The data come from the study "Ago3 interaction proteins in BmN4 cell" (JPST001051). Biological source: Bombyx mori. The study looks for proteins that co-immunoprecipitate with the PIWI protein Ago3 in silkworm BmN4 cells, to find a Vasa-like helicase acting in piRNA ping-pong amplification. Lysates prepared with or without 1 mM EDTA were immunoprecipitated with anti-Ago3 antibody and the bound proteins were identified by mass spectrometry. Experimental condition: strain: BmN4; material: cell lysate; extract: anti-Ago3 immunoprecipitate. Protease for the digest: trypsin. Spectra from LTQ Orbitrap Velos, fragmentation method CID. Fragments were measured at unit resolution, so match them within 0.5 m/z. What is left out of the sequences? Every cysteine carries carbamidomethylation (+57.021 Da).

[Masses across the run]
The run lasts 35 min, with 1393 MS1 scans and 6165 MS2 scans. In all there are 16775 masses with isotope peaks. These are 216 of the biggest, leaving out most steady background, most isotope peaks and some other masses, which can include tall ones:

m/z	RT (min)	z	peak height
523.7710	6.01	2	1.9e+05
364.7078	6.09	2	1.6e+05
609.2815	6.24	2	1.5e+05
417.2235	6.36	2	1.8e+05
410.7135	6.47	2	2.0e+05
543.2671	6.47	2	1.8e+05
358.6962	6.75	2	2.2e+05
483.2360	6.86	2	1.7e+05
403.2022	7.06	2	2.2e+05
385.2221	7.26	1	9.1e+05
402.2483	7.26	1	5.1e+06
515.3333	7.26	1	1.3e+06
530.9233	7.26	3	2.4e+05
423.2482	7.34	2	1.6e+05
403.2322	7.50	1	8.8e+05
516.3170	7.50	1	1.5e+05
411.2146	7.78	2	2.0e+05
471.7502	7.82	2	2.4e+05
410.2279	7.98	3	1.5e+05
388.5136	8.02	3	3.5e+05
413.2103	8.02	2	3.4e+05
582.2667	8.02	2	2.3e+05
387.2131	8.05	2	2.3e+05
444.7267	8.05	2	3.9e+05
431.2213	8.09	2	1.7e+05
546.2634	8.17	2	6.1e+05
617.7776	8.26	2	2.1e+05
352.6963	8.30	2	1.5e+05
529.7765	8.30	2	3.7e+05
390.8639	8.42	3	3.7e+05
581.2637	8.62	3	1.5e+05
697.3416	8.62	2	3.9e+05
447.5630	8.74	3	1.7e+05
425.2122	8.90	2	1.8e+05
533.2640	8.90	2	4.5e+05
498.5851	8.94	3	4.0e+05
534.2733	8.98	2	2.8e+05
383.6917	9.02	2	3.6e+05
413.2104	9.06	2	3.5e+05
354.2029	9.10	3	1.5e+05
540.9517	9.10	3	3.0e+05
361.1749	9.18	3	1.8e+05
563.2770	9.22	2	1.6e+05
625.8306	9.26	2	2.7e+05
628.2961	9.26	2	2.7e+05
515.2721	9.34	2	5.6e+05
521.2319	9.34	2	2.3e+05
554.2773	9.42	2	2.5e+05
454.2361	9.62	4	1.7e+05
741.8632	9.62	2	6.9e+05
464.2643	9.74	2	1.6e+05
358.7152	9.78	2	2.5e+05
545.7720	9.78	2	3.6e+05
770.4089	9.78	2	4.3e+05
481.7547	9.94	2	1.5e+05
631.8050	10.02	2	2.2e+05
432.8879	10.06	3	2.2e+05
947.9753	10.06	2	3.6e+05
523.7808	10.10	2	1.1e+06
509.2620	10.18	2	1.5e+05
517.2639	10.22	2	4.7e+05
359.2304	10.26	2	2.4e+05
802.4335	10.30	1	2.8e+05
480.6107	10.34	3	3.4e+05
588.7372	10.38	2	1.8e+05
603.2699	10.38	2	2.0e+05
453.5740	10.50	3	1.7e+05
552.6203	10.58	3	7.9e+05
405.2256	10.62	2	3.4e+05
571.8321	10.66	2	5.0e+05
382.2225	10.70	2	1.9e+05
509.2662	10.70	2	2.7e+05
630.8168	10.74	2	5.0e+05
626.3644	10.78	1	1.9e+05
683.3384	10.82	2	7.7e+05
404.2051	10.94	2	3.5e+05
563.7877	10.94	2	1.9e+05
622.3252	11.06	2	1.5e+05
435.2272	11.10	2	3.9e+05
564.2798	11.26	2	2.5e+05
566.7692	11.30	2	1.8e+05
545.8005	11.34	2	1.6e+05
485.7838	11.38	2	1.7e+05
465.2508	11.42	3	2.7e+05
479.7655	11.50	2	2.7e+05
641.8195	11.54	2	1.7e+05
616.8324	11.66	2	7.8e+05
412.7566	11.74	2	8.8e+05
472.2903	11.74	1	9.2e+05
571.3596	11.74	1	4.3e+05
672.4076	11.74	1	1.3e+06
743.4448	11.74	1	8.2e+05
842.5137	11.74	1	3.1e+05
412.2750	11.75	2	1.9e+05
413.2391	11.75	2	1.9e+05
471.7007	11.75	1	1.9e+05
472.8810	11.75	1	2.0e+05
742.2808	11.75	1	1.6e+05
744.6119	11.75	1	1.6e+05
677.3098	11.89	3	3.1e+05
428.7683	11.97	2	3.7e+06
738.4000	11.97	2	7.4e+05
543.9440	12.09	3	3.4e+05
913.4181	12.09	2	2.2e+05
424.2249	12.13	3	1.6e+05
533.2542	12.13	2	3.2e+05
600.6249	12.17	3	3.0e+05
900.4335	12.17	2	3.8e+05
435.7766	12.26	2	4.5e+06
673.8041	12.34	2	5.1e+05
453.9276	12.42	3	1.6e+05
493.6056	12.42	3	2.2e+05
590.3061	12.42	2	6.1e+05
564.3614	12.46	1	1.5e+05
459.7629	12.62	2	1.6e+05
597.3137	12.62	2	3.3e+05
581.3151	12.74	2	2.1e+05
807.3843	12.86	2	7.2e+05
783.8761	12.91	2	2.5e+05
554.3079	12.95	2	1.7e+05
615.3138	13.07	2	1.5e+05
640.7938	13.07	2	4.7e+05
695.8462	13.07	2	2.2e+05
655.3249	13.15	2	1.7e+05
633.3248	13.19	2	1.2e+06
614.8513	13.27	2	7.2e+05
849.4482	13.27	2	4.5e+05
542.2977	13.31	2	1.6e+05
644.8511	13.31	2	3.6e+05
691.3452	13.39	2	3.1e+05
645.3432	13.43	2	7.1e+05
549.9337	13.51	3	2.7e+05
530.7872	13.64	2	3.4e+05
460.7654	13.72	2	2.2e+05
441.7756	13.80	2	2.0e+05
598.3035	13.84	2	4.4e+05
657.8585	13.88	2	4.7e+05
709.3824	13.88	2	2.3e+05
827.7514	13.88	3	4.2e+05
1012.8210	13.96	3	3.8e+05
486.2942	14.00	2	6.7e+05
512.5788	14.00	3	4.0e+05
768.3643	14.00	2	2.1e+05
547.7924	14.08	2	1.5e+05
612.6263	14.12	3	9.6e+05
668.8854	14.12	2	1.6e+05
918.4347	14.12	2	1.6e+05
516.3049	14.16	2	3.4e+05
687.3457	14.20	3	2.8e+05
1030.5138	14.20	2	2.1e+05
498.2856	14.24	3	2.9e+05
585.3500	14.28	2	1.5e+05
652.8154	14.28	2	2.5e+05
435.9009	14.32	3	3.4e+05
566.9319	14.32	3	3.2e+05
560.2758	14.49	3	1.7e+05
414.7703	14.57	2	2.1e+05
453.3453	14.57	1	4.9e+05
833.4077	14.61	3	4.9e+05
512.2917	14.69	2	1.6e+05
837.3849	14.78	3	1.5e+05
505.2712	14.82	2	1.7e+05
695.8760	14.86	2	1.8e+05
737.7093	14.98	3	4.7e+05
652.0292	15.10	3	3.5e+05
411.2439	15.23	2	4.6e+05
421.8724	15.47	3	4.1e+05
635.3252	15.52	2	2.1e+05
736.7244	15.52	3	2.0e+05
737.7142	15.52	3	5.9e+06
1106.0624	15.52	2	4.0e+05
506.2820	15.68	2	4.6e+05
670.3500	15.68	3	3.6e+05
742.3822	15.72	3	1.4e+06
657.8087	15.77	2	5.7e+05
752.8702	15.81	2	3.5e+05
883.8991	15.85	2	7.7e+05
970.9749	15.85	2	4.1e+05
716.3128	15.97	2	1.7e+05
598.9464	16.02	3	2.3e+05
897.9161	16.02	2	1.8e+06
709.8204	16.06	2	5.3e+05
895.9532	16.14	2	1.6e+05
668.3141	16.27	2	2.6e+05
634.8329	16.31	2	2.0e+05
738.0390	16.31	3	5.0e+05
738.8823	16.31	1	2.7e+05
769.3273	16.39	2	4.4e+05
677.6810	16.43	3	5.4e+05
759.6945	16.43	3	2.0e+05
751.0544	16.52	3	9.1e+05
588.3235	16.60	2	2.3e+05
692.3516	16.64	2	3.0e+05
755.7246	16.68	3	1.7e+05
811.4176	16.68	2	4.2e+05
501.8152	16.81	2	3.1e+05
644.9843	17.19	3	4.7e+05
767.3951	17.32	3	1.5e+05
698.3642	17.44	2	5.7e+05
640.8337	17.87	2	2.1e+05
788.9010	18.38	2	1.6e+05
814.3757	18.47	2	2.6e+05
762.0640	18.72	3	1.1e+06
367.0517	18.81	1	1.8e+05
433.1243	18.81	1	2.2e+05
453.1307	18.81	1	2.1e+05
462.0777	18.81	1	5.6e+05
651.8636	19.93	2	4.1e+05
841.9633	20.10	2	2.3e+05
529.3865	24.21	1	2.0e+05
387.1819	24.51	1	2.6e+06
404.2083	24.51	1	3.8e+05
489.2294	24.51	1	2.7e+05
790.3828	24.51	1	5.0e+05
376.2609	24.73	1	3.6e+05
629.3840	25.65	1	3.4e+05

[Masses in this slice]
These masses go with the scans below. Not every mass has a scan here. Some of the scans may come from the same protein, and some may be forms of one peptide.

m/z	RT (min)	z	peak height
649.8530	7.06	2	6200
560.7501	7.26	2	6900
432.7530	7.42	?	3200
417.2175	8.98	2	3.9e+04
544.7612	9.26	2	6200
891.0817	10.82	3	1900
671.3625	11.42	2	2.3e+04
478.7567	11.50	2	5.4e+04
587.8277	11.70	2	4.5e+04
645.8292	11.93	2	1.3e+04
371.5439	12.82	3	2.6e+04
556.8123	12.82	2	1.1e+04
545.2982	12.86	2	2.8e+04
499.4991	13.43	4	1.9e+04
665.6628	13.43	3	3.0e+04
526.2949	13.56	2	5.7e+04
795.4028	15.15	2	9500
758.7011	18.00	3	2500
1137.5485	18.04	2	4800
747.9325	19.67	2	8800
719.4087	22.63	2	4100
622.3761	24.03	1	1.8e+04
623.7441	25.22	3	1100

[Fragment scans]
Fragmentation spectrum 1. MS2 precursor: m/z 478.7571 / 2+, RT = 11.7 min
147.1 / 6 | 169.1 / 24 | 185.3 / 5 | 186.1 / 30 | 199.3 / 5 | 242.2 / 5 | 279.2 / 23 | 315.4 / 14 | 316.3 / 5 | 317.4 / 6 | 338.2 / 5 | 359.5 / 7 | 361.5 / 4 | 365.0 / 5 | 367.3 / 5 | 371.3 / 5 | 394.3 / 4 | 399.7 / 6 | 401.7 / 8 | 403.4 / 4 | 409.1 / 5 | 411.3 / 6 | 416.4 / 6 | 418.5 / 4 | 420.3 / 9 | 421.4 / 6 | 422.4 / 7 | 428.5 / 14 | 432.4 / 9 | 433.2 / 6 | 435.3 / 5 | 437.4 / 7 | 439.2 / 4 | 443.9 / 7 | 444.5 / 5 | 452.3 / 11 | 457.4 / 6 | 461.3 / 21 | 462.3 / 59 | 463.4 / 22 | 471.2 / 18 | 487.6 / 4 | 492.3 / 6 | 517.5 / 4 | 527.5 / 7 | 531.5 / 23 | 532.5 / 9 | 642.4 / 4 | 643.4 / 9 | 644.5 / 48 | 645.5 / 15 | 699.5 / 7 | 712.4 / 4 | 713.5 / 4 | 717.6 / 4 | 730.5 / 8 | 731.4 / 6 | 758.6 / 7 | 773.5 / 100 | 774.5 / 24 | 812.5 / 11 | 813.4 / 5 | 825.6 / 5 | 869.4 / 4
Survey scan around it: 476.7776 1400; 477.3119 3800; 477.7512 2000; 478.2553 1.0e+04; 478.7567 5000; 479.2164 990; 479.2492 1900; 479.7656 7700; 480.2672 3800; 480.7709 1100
Best match: unidentified

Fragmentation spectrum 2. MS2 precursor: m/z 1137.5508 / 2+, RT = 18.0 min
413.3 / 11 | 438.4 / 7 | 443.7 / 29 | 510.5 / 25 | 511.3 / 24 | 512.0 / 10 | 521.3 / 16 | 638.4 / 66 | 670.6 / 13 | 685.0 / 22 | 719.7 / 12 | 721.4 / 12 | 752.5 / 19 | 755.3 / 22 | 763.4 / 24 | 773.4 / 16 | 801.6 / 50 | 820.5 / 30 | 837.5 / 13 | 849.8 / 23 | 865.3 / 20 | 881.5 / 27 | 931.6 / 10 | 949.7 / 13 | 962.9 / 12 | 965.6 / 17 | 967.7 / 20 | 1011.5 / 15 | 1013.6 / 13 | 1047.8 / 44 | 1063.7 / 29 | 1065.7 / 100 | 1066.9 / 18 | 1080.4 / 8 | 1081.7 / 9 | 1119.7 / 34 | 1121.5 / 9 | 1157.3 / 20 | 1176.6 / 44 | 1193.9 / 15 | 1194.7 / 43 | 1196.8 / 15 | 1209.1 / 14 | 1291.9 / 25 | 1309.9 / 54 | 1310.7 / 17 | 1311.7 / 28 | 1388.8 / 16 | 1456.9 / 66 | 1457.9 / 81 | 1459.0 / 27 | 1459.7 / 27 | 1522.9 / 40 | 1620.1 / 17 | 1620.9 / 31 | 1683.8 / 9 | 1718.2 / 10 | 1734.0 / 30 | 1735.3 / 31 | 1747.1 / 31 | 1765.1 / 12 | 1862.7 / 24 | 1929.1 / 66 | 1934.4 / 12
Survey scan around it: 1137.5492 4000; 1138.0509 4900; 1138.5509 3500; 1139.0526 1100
Best match: LDLAQNYFDEPTDEIYLSK
Reliability: 0.99
Protein: Uncharacterized protein (A0A8R1WJ66)
Assignments: 413.3 b4; 510.5 y4; 638.4 b6-NH3; 752.5 y6; 801.6 b7-NH3; 931.6 y15++; 965.6 b8; 1063.7 b9-NH3; 1065.7 y9; 1194.7 y10; 1309.9 y11; 1310.7 y11 isotope; 1456.9 y12; 1522.9 b13; 1734.0 y14; 1765.1 b15

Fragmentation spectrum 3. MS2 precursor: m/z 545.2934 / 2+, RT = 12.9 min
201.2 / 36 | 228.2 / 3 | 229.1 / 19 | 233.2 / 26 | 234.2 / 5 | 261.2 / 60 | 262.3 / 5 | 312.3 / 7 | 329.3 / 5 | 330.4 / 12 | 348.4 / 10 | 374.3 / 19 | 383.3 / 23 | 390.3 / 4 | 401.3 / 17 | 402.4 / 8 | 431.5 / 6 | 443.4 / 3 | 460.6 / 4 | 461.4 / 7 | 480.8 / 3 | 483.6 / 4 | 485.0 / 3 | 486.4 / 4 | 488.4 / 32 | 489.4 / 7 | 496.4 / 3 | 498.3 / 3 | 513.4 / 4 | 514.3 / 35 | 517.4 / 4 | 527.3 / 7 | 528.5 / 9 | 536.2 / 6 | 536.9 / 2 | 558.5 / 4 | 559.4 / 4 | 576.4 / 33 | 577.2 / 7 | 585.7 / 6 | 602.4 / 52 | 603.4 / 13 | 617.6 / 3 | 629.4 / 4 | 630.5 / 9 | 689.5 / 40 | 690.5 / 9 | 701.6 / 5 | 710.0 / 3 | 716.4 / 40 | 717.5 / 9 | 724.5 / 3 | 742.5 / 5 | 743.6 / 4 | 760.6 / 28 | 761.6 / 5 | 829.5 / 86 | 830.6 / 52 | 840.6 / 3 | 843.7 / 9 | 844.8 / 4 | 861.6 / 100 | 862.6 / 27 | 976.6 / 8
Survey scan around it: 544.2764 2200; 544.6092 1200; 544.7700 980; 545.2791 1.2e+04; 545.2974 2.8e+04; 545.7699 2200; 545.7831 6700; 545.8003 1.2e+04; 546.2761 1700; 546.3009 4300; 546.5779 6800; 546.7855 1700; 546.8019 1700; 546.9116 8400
Best match: DITAIDLSNK
Reliability: 0.99
Protein: Uncharacterized protein (A0A8R1WJ66)
Assignments: 201.2 a2; 229.1 b2; 261.2 y2; 312.3 b3-H2O; 330.4 b3; 348.4 y3; 383.3 b4-H2O; 401.3 b4; 443.4 y4-H2O; 461.4 y4; 486.4 a5; 496.4 b5-H2O; 514.3 b5; 558.5 y5-H2O; 559.4 y5-NH3; 576.4 y5; 577.2 y5 isotope; 629.4 b6; 689.5 y6; 690.5 y6 isotope; 724.5 b7-H2O; 760.6 y7; 761.6 y7 isotope; 829.5 b8; 830.6 b8 isotope; 861.6 y8; 862.6 y8 isotope

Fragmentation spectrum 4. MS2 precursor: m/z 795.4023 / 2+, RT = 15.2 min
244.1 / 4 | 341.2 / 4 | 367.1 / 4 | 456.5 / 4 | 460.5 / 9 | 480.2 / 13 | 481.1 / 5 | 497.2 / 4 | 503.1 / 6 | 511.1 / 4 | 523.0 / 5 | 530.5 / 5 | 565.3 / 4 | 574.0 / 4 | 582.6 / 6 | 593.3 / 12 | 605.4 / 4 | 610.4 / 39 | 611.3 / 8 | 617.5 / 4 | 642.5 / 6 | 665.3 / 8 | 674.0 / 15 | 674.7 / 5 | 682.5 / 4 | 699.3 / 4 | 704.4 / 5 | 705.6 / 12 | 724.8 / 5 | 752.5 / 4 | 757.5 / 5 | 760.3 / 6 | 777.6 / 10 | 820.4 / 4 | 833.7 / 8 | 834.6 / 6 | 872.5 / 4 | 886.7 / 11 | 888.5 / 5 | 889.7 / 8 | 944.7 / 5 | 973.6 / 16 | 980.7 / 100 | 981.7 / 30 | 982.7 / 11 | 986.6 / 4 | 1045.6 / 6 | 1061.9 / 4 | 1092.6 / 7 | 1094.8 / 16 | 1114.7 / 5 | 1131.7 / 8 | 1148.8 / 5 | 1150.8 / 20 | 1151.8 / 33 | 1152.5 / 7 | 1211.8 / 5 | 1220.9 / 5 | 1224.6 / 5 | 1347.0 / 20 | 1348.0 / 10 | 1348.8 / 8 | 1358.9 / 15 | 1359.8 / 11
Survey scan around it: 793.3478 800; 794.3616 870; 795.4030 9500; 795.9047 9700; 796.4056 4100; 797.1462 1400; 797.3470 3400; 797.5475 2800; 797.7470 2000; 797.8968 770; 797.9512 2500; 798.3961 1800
Best match: NEPVGIFESSANIGR
Reliability: 0.99
Protein: Uncharacterized protein (A0A8R2R0R9)
Assignments: 244.1 b2; 341.2 b3; 480.2 b5-NH3; 481.1 b5-NH3 isotope; 497.2 b5; 530.5 y5; 582.6 a6; 593.3 b6-NH3; 610.4 b6; 611.3 b6 isotope; 617.5 y6; 674.0 y13++; 757.5 b7; 833.7 y8; 834.6 y8 isotope; 886.7 b8; 973.6 b9; 980.7 y9; 981.7 y9 isotope; 1114.7 b11-NH3; 1131.7 b11; 1150.8 y11; 1347.0 y13; 1348.0 y13 isotope; 1358.9 b13; 1359.8 b13 isotope

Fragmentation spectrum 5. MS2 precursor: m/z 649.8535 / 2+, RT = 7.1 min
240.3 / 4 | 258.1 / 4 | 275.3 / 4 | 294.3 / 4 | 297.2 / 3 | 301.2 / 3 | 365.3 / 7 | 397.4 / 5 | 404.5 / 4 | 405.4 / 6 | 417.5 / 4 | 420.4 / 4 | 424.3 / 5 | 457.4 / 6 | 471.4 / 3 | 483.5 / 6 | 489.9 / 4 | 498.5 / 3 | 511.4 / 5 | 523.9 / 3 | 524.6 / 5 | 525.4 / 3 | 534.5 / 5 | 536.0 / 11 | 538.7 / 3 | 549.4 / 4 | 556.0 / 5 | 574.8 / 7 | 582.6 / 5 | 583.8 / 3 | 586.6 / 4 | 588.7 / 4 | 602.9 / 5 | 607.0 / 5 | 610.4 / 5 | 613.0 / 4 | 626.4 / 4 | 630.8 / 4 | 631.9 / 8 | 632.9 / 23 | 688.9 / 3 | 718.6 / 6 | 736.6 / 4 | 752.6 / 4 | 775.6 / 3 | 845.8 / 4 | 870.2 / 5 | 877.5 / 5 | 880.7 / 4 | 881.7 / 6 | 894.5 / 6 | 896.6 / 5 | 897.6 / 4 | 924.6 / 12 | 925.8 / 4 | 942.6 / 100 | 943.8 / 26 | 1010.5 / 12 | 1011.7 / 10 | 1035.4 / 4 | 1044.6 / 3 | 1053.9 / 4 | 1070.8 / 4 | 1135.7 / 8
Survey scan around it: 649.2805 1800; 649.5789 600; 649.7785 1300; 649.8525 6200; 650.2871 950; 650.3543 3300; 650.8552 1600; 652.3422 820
Best match: LDQPKLDDVQK
Reliability: 0.45
Protein: RNA-binding protein spenito (A0A8R2DN63), if the peptide is right
Assignments: 275.3 y2; 536.0 y9++; 924.6 y8-H2O; 942.6 y8; 943.8 y8 isotope; 1135.7 b10-NH3

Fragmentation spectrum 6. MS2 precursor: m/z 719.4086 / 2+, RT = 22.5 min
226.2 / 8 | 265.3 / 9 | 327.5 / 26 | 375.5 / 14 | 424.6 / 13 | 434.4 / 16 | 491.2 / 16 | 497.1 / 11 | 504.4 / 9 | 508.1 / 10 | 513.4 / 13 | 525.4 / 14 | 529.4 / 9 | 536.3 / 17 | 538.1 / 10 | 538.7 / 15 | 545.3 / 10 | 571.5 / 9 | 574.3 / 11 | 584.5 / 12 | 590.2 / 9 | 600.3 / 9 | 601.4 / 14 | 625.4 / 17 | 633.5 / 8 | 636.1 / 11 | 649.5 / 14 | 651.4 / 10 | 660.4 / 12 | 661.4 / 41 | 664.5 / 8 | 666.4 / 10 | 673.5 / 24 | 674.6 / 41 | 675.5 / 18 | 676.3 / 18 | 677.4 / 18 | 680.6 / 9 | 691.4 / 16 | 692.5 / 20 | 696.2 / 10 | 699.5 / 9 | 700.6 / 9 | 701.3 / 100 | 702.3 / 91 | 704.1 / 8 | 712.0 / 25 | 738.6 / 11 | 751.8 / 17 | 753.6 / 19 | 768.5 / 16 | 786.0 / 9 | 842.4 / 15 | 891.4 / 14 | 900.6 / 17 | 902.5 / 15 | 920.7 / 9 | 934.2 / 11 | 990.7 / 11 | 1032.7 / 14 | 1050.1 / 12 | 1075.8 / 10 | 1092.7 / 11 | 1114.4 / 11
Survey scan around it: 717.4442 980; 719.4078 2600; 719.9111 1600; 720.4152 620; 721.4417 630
Best match: unassigned

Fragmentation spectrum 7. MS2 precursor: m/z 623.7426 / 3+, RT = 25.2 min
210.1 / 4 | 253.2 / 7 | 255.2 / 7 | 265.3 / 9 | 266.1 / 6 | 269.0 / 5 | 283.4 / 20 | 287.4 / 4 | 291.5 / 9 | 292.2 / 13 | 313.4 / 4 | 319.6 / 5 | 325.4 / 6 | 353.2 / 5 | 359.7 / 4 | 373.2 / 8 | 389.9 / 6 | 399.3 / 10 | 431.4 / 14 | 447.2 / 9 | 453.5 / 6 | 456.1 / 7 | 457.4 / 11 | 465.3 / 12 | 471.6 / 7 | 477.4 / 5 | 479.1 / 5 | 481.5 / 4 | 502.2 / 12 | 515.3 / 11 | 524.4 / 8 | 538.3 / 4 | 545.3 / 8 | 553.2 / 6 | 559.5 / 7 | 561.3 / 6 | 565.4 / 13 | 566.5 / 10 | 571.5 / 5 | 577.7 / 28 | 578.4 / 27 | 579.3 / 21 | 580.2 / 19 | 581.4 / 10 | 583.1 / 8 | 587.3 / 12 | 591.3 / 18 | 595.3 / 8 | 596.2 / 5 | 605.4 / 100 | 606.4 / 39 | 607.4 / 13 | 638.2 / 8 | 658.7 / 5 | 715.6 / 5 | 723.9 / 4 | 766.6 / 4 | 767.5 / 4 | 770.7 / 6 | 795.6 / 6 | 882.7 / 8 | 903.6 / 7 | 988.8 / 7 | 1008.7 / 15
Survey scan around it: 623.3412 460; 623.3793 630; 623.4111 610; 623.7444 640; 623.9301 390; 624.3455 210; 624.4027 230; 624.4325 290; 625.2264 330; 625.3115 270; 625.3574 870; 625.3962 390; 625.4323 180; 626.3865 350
Best match: none found

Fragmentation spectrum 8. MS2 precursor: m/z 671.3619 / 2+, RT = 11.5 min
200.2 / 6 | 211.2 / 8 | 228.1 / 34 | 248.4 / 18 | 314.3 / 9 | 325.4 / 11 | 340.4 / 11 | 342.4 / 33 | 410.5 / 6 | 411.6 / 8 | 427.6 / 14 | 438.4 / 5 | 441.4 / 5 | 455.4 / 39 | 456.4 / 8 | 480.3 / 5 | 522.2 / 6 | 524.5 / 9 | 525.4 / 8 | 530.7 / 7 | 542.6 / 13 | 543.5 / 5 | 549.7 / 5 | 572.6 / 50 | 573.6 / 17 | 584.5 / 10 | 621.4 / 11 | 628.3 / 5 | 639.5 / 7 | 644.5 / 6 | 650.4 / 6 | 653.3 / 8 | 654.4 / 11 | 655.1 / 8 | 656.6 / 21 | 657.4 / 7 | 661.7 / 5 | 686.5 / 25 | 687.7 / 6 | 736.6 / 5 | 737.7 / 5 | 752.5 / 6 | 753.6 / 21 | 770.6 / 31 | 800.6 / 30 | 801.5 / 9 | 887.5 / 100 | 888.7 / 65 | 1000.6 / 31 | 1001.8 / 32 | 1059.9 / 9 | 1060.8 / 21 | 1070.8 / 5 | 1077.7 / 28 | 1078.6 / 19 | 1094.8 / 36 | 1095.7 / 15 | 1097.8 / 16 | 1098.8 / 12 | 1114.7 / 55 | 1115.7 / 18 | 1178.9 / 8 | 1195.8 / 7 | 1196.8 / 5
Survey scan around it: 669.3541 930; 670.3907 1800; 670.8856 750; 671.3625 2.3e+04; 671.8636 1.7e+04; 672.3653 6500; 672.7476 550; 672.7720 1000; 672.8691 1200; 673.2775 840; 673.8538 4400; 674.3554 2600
Best match: NLNLSNNPNITK
Reliability: 0.99
Protein: Uncharacterized protein (A0A8R1WJ66)
Assignments: 200.2 a2; 211.2 b2-NH3; 228.1 b2; 248.4 y2; 314.3 a3; 325.4 b3-NH3; 342.4 b3; 427.6 a4; 438.4 b4-NH3; 455.4 b4; 456.4 b4 isotope; 524.5 b5-H2O; 542.6 b5; 543.5 b5 isotope; 572.6 y5; 573.6 y5 isotope; 639.5 b6-NH3; 656.6 b6; 657.4 b6 isotope; 686.5 y6; 752.5 b7-H2O; 753.6 b7-NH3; 770.6 b7; 800.6 y7; 801.5 y7 isotope; 887.5 y8; 888.7 y8 isotope; 1000.6 y9; 1077.7 b10-NH3; 1078.6 b10-NH3 isotope; 1094.8 b10; 1095.7 b10 isotope; 1097.8 y10-NH3; 1098.8 y10-NH3 isotope; 1114.7 y10; 1115.7 y10 isotope; 1178.9 b11-NH3; 1195.8 b11; 1196.8 b11 isotope

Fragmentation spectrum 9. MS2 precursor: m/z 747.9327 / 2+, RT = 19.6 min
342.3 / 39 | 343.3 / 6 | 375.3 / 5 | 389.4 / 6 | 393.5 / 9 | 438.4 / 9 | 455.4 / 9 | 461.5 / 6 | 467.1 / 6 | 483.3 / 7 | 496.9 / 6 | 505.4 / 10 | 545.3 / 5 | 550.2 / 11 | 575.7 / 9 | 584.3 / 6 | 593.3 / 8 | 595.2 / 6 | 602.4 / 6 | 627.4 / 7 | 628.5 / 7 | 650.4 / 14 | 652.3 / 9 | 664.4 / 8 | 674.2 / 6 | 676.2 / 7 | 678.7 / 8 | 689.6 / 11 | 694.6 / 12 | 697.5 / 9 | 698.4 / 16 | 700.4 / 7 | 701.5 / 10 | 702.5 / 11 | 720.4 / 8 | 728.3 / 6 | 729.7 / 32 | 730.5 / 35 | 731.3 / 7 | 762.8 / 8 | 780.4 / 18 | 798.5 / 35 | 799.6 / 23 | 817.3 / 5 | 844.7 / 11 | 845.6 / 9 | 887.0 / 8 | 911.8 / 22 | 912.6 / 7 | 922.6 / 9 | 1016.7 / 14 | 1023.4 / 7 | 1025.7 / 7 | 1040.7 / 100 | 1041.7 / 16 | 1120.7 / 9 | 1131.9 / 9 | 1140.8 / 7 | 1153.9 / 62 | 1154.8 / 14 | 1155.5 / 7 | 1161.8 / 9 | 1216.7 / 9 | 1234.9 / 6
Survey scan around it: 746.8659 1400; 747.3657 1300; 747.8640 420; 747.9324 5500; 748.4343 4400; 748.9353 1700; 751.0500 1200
Best match: NNLIELPNLVLDK
Reliability: 0.99
Protein: Uncharacterized protein (A0A8R1WJ66)
Assignments: 342.3 b3; 375.3 y3; 438.4 b4-NH3; 455.4 b4; 584.3 b5; 697.5 b6; 701.5 y6; 798.5 y7; 799.6 y7 isotope; 911.8 y8; 912.6 y8 isotope; 1040.7 y9; 1041.7 y9 isotope; 1120.7 b10; 1153.9 y10; 1154.8 y10 isotope; 1216.7 b11-NH3

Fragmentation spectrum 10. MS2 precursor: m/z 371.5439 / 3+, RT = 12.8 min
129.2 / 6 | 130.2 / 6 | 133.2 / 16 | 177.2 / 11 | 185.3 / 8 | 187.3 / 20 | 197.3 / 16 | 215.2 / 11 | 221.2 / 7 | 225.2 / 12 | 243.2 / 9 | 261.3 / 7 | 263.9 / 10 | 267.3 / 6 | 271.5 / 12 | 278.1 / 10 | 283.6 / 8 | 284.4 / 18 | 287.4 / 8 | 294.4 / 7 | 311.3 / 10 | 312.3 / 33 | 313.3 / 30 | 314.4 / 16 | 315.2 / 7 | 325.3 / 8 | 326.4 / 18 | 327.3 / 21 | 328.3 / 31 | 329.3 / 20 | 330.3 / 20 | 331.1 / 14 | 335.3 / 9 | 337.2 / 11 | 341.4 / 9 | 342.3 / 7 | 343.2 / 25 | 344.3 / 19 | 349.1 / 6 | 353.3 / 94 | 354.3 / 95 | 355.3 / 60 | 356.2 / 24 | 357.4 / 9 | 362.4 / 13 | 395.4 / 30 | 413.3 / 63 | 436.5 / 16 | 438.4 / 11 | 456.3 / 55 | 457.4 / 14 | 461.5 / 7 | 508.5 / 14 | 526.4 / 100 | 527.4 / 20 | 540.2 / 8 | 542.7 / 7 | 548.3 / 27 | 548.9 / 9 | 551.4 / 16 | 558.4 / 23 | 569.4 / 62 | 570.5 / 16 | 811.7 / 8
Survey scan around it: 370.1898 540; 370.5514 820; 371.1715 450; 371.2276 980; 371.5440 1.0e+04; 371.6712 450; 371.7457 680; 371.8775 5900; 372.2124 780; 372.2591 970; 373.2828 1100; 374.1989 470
Best match: QIMTIIEHK
Reliability: 0.98
Protein: Glycosyl-phosphatidyl-inositol-anchored protein (693083, Q2F695)
Assignments: 129.2 y1-H2O; 225.2 b2-NH3; 263.9 y4++; 267.3 y2-NH3; 284.4 y2; 294.4 b5++; 413.3 y3; 436.5 y7++; 526.4 y4; 527.4 y4 isotope

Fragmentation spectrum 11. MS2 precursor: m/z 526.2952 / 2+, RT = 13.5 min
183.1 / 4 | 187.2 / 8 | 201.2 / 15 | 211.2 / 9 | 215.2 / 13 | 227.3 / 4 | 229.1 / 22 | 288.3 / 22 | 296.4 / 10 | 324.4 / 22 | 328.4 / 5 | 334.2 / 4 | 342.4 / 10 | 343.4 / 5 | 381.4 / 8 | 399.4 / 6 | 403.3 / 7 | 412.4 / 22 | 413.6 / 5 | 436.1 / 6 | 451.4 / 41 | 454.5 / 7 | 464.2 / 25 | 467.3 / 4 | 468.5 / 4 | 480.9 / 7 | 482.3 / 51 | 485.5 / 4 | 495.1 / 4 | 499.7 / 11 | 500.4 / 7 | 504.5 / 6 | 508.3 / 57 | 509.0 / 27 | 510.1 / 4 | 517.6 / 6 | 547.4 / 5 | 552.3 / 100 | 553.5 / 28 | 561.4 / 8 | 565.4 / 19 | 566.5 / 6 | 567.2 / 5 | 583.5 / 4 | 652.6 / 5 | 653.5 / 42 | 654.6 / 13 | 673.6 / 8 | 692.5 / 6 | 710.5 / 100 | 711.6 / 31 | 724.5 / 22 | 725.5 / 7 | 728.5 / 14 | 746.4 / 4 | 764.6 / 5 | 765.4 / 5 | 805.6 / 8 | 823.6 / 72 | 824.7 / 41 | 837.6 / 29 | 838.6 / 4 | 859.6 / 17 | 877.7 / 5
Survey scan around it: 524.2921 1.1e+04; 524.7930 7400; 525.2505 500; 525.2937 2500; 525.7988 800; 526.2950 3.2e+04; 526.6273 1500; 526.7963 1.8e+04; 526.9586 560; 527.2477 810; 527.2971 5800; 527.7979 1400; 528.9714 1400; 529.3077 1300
Best match: EVLGTTYLR
Reliability: 0.99
Protein: Glycosyl-phosphatidyl-inositol-anchored protein (693083, Q2F695)
Assignments: 201.2 a2; 211.2 b2-H2O; 229.1 b2; 288.3 y2; 324.4 b3-H2O; 342.4 b3; 381.4 b4-H2O; 399.4 b4; 412.4 y7++; 451.4 y3; 482.3 b5-H2O; 500.4 b5; 552.3 y4; 553.5 y4 isotope; 583.5 b6-H2O; 653.5 y5; 654.6 y5 isotope; 692.5 y6-H2O; 710.5 y6; 711.6 y6 isotope; 746.4 b7-H2O; 764.6 b7; 805.6 y7-H2O; 823.6 y7; 824.7 y7 isotope; 859.6 b8-H2O; 877.7 b8

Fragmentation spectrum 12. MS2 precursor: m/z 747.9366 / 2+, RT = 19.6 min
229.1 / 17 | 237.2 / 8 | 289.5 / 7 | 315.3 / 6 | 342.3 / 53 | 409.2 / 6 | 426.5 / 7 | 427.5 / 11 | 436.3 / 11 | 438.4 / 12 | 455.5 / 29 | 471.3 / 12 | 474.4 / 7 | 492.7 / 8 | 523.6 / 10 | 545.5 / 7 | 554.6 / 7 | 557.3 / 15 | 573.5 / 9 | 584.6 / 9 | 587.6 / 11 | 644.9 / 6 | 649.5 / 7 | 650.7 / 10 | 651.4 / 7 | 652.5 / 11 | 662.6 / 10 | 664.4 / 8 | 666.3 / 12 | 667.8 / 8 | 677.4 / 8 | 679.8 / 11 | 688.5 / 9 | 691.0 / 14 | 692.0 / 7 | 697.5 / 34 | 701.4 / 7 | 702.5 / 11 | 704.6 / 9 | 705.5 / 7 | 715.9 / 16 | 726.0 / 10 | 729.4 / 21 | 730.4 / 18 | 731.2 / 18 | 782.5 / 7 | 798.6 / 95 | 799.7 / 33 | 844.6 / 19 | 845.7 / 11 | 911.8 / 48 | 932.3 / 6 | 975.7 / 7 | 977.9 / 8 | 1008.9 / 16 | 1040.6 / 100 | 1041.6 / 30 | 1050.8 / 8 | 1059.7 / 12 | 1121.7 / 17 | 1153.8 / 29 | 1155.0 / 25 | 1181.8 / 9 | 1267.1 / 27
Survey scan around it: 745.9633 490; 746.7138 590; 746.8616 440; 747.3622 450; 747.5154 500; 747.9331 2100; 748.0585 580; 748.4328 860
Same precursor as scan 9 and at about the same time. Shared peaks include scan 9's b4, b5, b6, y6, y7, y8, y9 and y10.
Best match: NNLIELPNLVLDK
Reliability: 0.99
Protein: Uncharacterized protein (A0A8R1WJ66)
Assignments: 229.1 b2; 342.3 b3; 427.5 a4; 438.4 b4-NH3; 455.5 b4; 474.4 y4; 584.6 b5; 587.6 y5; 691.0 y12++; 697.5 b6; 701.4 y6; 798.6 y7; 799.7 y7 isotope; 911.8 y8; 1040.6 y9; 1041.6 y9 isotope; 1153.8 y10; 1155.0 y10 isotope; 1267.1 y11

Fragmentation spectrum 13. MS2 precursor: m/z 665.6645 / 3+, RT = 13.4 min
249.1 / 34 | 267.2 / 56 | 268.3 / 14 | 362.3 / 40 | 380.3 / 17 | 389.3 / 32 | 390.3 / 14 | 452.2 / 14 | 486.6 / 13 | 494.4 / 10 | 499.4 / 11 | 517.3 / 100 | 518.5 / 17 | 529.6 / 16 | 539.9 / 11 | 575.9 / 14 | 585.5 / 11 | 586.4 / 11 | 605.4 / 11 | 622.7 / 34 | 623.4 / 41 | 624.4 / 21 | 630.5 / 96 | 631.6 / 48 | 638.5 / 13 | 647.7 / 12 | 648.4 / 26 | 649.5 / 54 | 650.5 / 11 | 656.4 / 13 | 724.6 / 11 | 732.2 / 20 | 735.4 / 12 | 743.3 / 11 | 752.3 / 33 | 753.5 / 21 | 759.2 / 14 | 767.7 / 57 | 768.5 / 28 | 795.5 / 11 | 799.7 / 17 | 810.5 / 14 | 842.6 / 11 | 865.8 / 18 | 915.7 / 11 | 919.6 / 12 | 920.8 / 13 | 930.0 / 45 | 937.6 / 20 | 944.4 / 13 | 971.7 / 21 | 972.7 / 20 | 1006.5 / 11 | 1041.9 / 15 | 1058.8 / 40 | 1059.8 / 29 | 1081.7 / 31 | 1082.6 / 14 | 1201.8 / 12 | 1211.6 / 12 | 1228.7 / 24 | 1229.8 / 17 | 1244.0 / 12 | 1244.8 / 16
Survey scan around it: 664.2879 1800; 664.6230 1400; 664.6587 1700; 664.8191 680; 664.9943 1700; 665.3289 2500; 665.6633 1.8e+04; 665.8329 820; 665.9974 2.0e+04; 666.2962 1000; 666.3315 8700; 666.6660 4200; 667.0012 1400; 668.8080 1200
Best match: HELNEEGQSGFHLQITR
Reliability: 0.99
Protein: Glycosyl-phosphatidyl-inositol-anchored protein (693083, Q2F695)
Assignments: 249.1 b2-H2O; 267.2 b2; 362.3 b3-H2O; 380.3 b3; 389.3 y3; 486.6 y8++; 494.4 b4; 499.4 y4-H2O; 517.3 y4; 518.5 y4 isotope; 605.4 b5-H2O; 622.7 y11++; 623.4 b5; 624.4 b5 isotope; 630.5 y5; 631.6 y5 isotope; 735.4 b6-NH3; 752.3 b6; 767.7 y6; 768.5 y6 isotope; 799.7 y14-H2O++; 920.8 y16-H2O++; 937.6 b8; 971.7 y8; 1006.5 b9-H2O; 1058.8 y9; 1059.8 y9 isotope; 1081.7 b10; 1082.6 b10 isotope; 1228.7 b11; 1229.8 b11 isotope

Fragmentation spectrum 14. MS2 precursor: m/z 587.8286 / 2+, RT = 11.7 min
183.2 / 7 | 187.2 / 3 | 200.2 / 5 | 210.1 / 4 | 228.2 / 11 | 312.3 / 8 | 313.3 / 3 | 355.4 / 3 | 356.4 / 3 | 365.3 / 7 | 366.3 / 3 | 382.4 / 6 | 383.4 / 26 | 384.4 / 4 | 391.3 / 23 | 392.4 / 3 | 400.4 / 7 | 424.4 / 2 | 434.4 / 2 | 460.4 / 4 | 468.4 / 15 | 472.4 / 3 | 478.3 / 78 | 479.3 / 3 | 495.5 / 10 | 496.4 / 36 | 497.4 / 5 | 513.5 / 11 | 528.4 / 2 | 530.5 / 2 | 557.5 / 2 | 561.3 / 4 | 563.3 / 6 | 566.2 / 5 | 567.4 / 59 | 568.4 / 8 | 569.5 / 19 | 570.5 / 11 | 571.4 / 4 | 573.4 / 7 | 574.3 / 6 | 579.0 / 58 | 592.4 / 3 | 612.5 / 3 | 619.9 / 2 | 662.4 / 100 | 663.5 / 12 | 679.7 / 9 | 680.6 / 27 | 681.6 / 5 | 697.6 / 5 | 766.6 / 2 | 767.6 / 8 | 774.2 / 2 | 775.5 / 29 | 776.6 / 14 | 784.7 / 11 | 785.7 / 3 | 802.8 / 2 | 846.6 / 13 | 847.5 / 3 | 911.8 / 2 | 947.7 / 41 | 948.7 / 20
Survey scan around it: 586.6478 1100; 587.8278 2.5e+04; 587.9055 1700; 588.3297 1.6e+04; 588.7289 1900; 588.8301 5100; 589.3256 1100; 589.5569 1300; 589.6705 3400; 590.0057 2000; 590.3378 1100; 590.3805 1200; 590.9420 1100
Best match: QVTAIAISSER
Reliability: 0.99
Protein: Glycosyl-phosphatidyl-inositol-anchored protein (693083, Q2F695)
Assignments: 200.2 a2; 210.1 b2-H2O; 228.2 b2; 312.3 b3-NH3; 382.4 b4-H2O; 383.4 b4-NH3; 384.4 b4-NH3 isotope; 391.3 y3; 392.4 y3 isotope; 400.4 b4; 460.4 y4-H2O; 478.3 y4; 479.3 y4 isotope; 495.5 b5-H2O; 496.4 b5-NH3; 497.4 b5-NH3 isotope; 513.5 b5; 567.4 b6-NH3; 568.4 b6-NH3 isotope; 573.4 y5-H2O; 579.0 prec-H2O++; 662.4 y6; 663.5 y6 isotope; 680.6 b7-NH3; 681.6 b7-NH3 isotope; 697.6 b7; 766.6 b8-H2O; 767.6 b8-NH3; 775.5 y7; 776.6 y7 isotope; 784.7 b8; 785.7 b8 isotope; 846.6 y8; 847.5 y8 isotope; 947.7 y9; 948.7 y9 isotope

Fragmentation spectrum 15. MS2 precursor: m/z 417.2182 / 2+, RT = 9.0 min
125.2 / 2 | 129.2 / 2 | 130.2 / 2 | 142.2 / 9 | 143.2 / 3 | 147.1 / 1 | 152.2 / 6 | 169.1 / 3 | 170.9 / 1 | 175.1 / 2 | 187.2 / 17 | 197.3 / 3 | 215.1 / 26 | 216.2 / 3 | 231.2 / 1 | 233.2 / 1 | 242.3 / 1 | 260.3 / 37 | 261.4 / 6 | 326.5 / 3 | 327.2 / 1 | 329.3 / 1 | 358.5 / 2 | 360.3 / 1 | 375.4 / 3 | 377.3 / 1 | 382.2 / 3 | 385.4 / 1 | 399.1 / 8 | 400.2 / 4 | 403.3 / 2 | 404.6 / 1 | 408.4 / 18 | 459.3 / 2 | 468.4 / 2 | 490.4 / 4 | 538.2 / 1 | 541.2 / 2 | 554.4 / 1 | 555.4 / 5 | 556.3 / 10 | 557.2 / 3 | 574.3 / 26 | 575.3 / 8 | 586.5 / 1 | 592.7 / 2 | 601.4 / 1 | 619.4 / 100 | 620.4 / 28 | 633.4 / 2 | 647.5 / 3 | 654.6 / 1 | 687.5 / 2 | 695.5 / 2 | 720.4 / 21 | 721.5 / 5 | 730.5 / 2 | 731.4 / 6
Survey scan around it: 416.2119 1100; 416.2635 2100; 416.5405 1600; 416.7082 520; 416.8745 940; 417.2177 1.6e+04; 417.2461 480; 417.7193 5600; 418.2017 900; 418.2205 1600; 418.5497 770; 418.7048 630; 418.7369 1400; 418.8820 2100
Best match: LTEDDLK
Reliability: 0.99
Protein: Glycosyl-phosphatidyl-inositol-anchored protein (693083, Q2F695)
Assignments: 129.2 y1-H2O; 187.2 a2; 197.3 b2-H2O; 215.1 b2; 260.3 y2; 375.4 y3; 408.4 prec-H2O++; 490.4 y4; 556.3 b5-H2O; 557.2 b5-H2O isotope; 574.3 b5; 575.3 b5 isotope; 619.4 y5; 620.4 y5 isotope; 720.4 y6; 721.5 y6 isotope

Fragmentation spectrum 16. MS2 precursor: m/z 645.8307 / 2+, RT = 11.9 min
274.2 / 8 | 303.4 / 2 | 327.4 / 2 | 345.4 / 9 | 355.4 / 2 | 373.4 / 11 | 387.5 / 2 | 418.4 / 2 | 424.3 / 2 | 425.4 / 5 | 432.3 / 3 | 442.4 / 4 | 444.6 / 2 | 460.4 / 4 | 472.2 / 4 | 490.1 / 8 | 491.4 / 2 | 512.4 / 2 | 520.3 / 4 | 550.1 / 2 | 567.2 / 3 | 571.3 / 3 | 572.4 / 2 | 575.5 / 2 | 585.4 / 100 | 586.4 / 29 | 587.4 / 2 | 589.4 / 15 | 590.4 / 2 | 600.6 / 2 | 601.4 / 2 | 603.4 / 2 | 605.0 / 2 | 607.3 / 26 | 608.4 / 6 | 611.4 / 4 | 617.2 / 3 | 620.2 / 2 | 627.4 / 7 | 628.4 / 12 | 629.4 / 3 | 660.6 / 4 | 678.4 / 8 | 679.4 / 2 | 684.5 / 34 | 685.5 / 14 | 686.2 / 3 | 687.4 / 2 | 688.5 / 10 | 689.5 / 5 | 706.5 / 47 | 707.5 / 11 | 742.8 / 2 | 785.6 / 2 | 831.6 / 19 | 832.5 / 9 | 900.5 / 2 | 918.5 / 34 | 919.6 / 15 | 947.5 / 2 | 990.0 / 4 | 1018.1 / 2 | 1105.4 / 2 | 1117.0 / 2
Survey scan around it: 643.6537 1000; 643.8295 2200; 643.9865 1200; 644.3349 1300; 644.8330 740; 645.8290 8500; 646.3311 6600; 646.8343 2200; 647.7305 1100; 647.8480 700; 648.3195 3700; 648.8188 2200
Best match: TGDVSFVPNAQR
Reliability: 0.99
Protein: Collagen IV NC1 domain-containing protein (A0A8R2LTC3)
Assignments: 274.2 b3; 345.4 a4; 373.4 b4; 432.3 a5; 442.4 b5-H2O; 460.4 b5; 585.4 y5; 586.4 y5 isotope; 589.4 b6-H2O; 607.3 b6; 608.4 b6 isotope; 678.4 a7; 684.5 y6; 685.5 y6 isotope; 688.5 b7-H2O; 689.5 b7-H2O isotope; 706.5 b7; 707.5 b7 isotope; 785.6 b8-H2O; 831.6 y7; 832.5 y7 isotope; 918.5 y8; 919.6 y8 isotope

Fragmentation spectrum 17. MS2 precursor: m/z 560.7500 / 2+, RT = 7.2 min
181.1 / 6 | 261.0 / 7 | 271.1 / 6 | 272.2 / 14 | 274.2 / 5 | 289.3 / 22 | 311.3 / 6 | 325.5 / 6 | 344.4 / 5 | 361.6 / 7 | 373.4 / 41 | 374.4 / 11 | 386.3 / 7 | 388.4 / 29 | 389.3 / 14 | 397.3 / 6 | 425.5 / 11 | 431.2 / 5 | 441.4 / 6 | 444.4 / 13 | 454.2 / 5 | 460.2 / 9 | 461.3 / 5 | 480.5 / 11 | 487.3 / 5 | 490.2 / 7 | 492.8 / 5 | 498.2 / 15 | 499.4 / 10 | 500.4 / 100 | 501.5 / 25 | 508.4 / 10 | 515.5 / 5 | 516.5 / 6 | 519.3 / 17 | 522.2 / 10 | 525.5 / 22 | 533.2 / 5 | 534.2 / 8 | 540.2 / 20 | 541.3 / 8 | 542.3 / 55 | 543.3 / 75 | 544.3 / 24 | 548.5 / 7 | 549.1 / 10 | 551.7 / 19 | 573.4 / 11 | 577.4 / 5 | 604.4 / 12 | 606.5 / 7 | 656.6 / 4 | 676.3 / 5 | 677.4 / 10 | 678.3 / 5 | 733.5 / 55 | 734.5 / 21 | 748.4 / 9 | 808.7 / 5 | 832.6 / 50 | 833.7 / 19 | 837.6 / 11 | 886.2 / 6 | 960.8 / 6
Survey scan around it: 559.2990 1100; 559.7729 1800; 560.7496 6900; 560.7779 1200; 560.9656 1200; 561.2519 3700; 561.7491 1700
Best match: CQVCEAPTR
Reliability: 0.99
Protein: Collagen IV NC1 domain-containing protein (A0A8R2LTC3)
Assignments: 272.2 b2-NH3; 289.3 b2; 373.4 y3; 374.4 y3 isotope; 388.4 b3; 444.4 y4; 548.5 b4; 551.7 prec-H2O++; 573.4 y5; 677.4 b5; 678.3 b5 isotope; 733.5 y6; 734.5 y6 isotope; 748.4 b6; 832.6 y7; 833.7 y7 isotope

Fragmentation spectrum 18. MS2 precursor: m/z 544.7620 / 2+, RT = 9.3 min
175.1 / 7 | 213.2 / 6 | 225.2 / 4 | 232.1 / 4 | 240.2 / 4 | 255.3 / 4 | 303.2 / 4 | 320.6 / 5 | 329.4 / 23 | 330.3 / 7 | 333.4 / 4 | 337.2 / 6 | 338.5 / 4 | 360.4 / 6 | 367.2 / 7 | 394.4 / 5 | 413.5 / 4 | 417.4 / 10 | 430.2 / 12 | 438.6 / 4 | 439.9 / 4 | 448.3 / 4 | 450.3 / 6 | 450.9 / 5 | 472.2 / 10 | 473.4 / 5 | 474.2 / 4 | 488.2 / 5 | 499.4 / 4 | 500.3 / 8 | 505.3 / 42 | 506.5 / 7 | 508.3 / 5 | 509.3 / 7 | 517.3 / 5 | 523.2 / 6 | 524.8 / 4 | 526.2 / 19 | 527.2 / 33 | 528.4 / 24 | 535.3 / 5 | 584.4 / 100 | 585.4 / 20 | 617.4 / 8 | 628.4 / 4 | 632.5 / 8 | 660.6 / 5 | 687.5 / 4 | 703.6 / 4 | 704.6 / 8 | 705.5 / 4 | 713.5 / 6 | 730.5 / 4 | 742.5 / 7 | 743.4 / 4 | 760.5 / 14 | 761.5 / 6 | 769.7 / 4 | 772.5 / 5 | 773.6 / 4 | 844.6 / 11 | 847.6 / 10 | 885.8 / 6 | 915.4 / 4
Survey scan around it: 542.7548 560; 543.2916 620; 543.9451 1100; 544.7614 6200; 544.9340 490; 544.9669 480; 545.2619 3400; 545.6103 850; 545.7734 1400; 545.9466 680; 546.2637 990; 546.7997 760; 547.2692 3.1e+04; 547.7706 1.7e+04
Best match: GDFGQPGTPGR
Reliability: 0.99
Protein: Collagen IV NC1 domain-containing protein (A0A8R2LTC3)
Assignments: 175.1 y1; 232.1 y2; 329.4 y3; 430.2 y4; 488.2 b5-NH3; 505.3 b5; 506.5 b5 isotope; 584.4 y6; 742.5 b8-H2O; 760.5 b8; 761.5 b8 isotope

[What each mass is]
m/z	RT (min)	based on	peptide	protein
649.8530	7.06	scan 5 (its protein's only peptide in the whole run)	LDQPKLDDVQK (only a guess)	RNA-binding protein spenito (A0A8R2DN63), if the peptide is right (rests on one peptide)
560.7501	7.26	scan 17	CQVCEAPTR	Collagen IV NC1 domain-containing protein (A0A8R2LTC3)
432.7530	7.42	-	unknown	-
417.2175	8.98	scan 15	LTEDDLK	Glycosyl-phosphatidyl-inositol-anchored protein (Q2F695)
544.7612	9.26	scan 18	GDFGQPGTPGR	Collagen IV NC1 domain-containing protein (A0A8R2LTC3)
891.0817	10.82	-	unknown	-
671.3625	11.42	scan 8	NLNLSNNPNITK	Uncharacterized protein (A0A8R1WJ66)
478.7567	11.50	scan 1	unknown	-
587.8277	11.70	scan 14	QVTAIAISSER	Glycosyl-phosphatidyl-inositol-anchored protein (Q2F695)
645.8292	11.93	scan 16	TGDVSFVPNAQR	Collagen IV NC1 domain-containing protein (A0A8R2LTC3)
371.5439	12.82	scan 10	QIMTIIEHK	Glycosyl-phosphatidyl-inositol-anchored protein (Q2F695)
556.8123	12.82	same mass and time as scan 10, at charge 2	QIMTIIEHK	Glycosyl-phosphatidyl-inositol-anchored protein (Q2F695)
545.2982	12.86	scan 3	DITAIDLSNK	Uncharacterized protein (A0A8R1WJ66)
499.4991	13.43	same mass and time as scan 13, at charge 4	HELNEEGQSGFHLQITR	Glycosyl-phosphatidyl-inositol-anchored protein (Q2F695)
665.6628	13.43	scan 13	HELNEEGQSGFHLQITR	Glycosyl-phosphatidyl-inositol-anchored protein (Q2F695)
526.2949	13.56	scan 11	EVLGTTYLR	Glycosyl-phosphatidyl-inositol-anchored protein (Q2F695)
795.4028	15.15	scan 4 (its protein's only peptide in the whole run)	NEPVGIFESSANIGR	Uncharacterized protein (A0A8R2R0R9) (rests on one peptide)
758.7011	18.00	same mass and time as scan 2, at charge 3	LDLAQNYFDEPTDEIYLSK	Uncharacterized protein (A0A8R1WJ66)
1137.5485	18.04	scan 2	LDLAQNYFDEPTDEIYLSK	Uncharacterized protein (A0A8R1WJ66)
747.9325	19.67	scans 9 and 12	NNLIELPNLVLDK	Uncharacterized protein (A0A8R1WJ66)
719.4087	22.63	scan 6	unknown	-
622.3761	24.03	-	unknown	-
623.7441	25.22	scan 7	unknown	-

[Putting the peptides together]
- Scans 2, 3, 8, 9 and 12: 4 peptides of Uncharacterized protein (A0A8R1WJ66). These scans cover residues 25-34, 122-133, 189-201 and 319-337 of its 469 residues.
- Scans 10, 11, 13, 14 and 15: 5 peptides of Glycosyl-phosphatidyl-inositol-anchored protein (693083, Q2F695). These scans cover residues 24-32, 83-93, 146-152, 165-181 and 196-204 of its 615 residues.
- Scans 16, 17 and 18: 3 peptides of Collagen IV NC1 domain-containing protein (A0A8R2LTC3). These scans cover residues 665-675, 1632-1640 and 1762-1773 of its 1806 residues.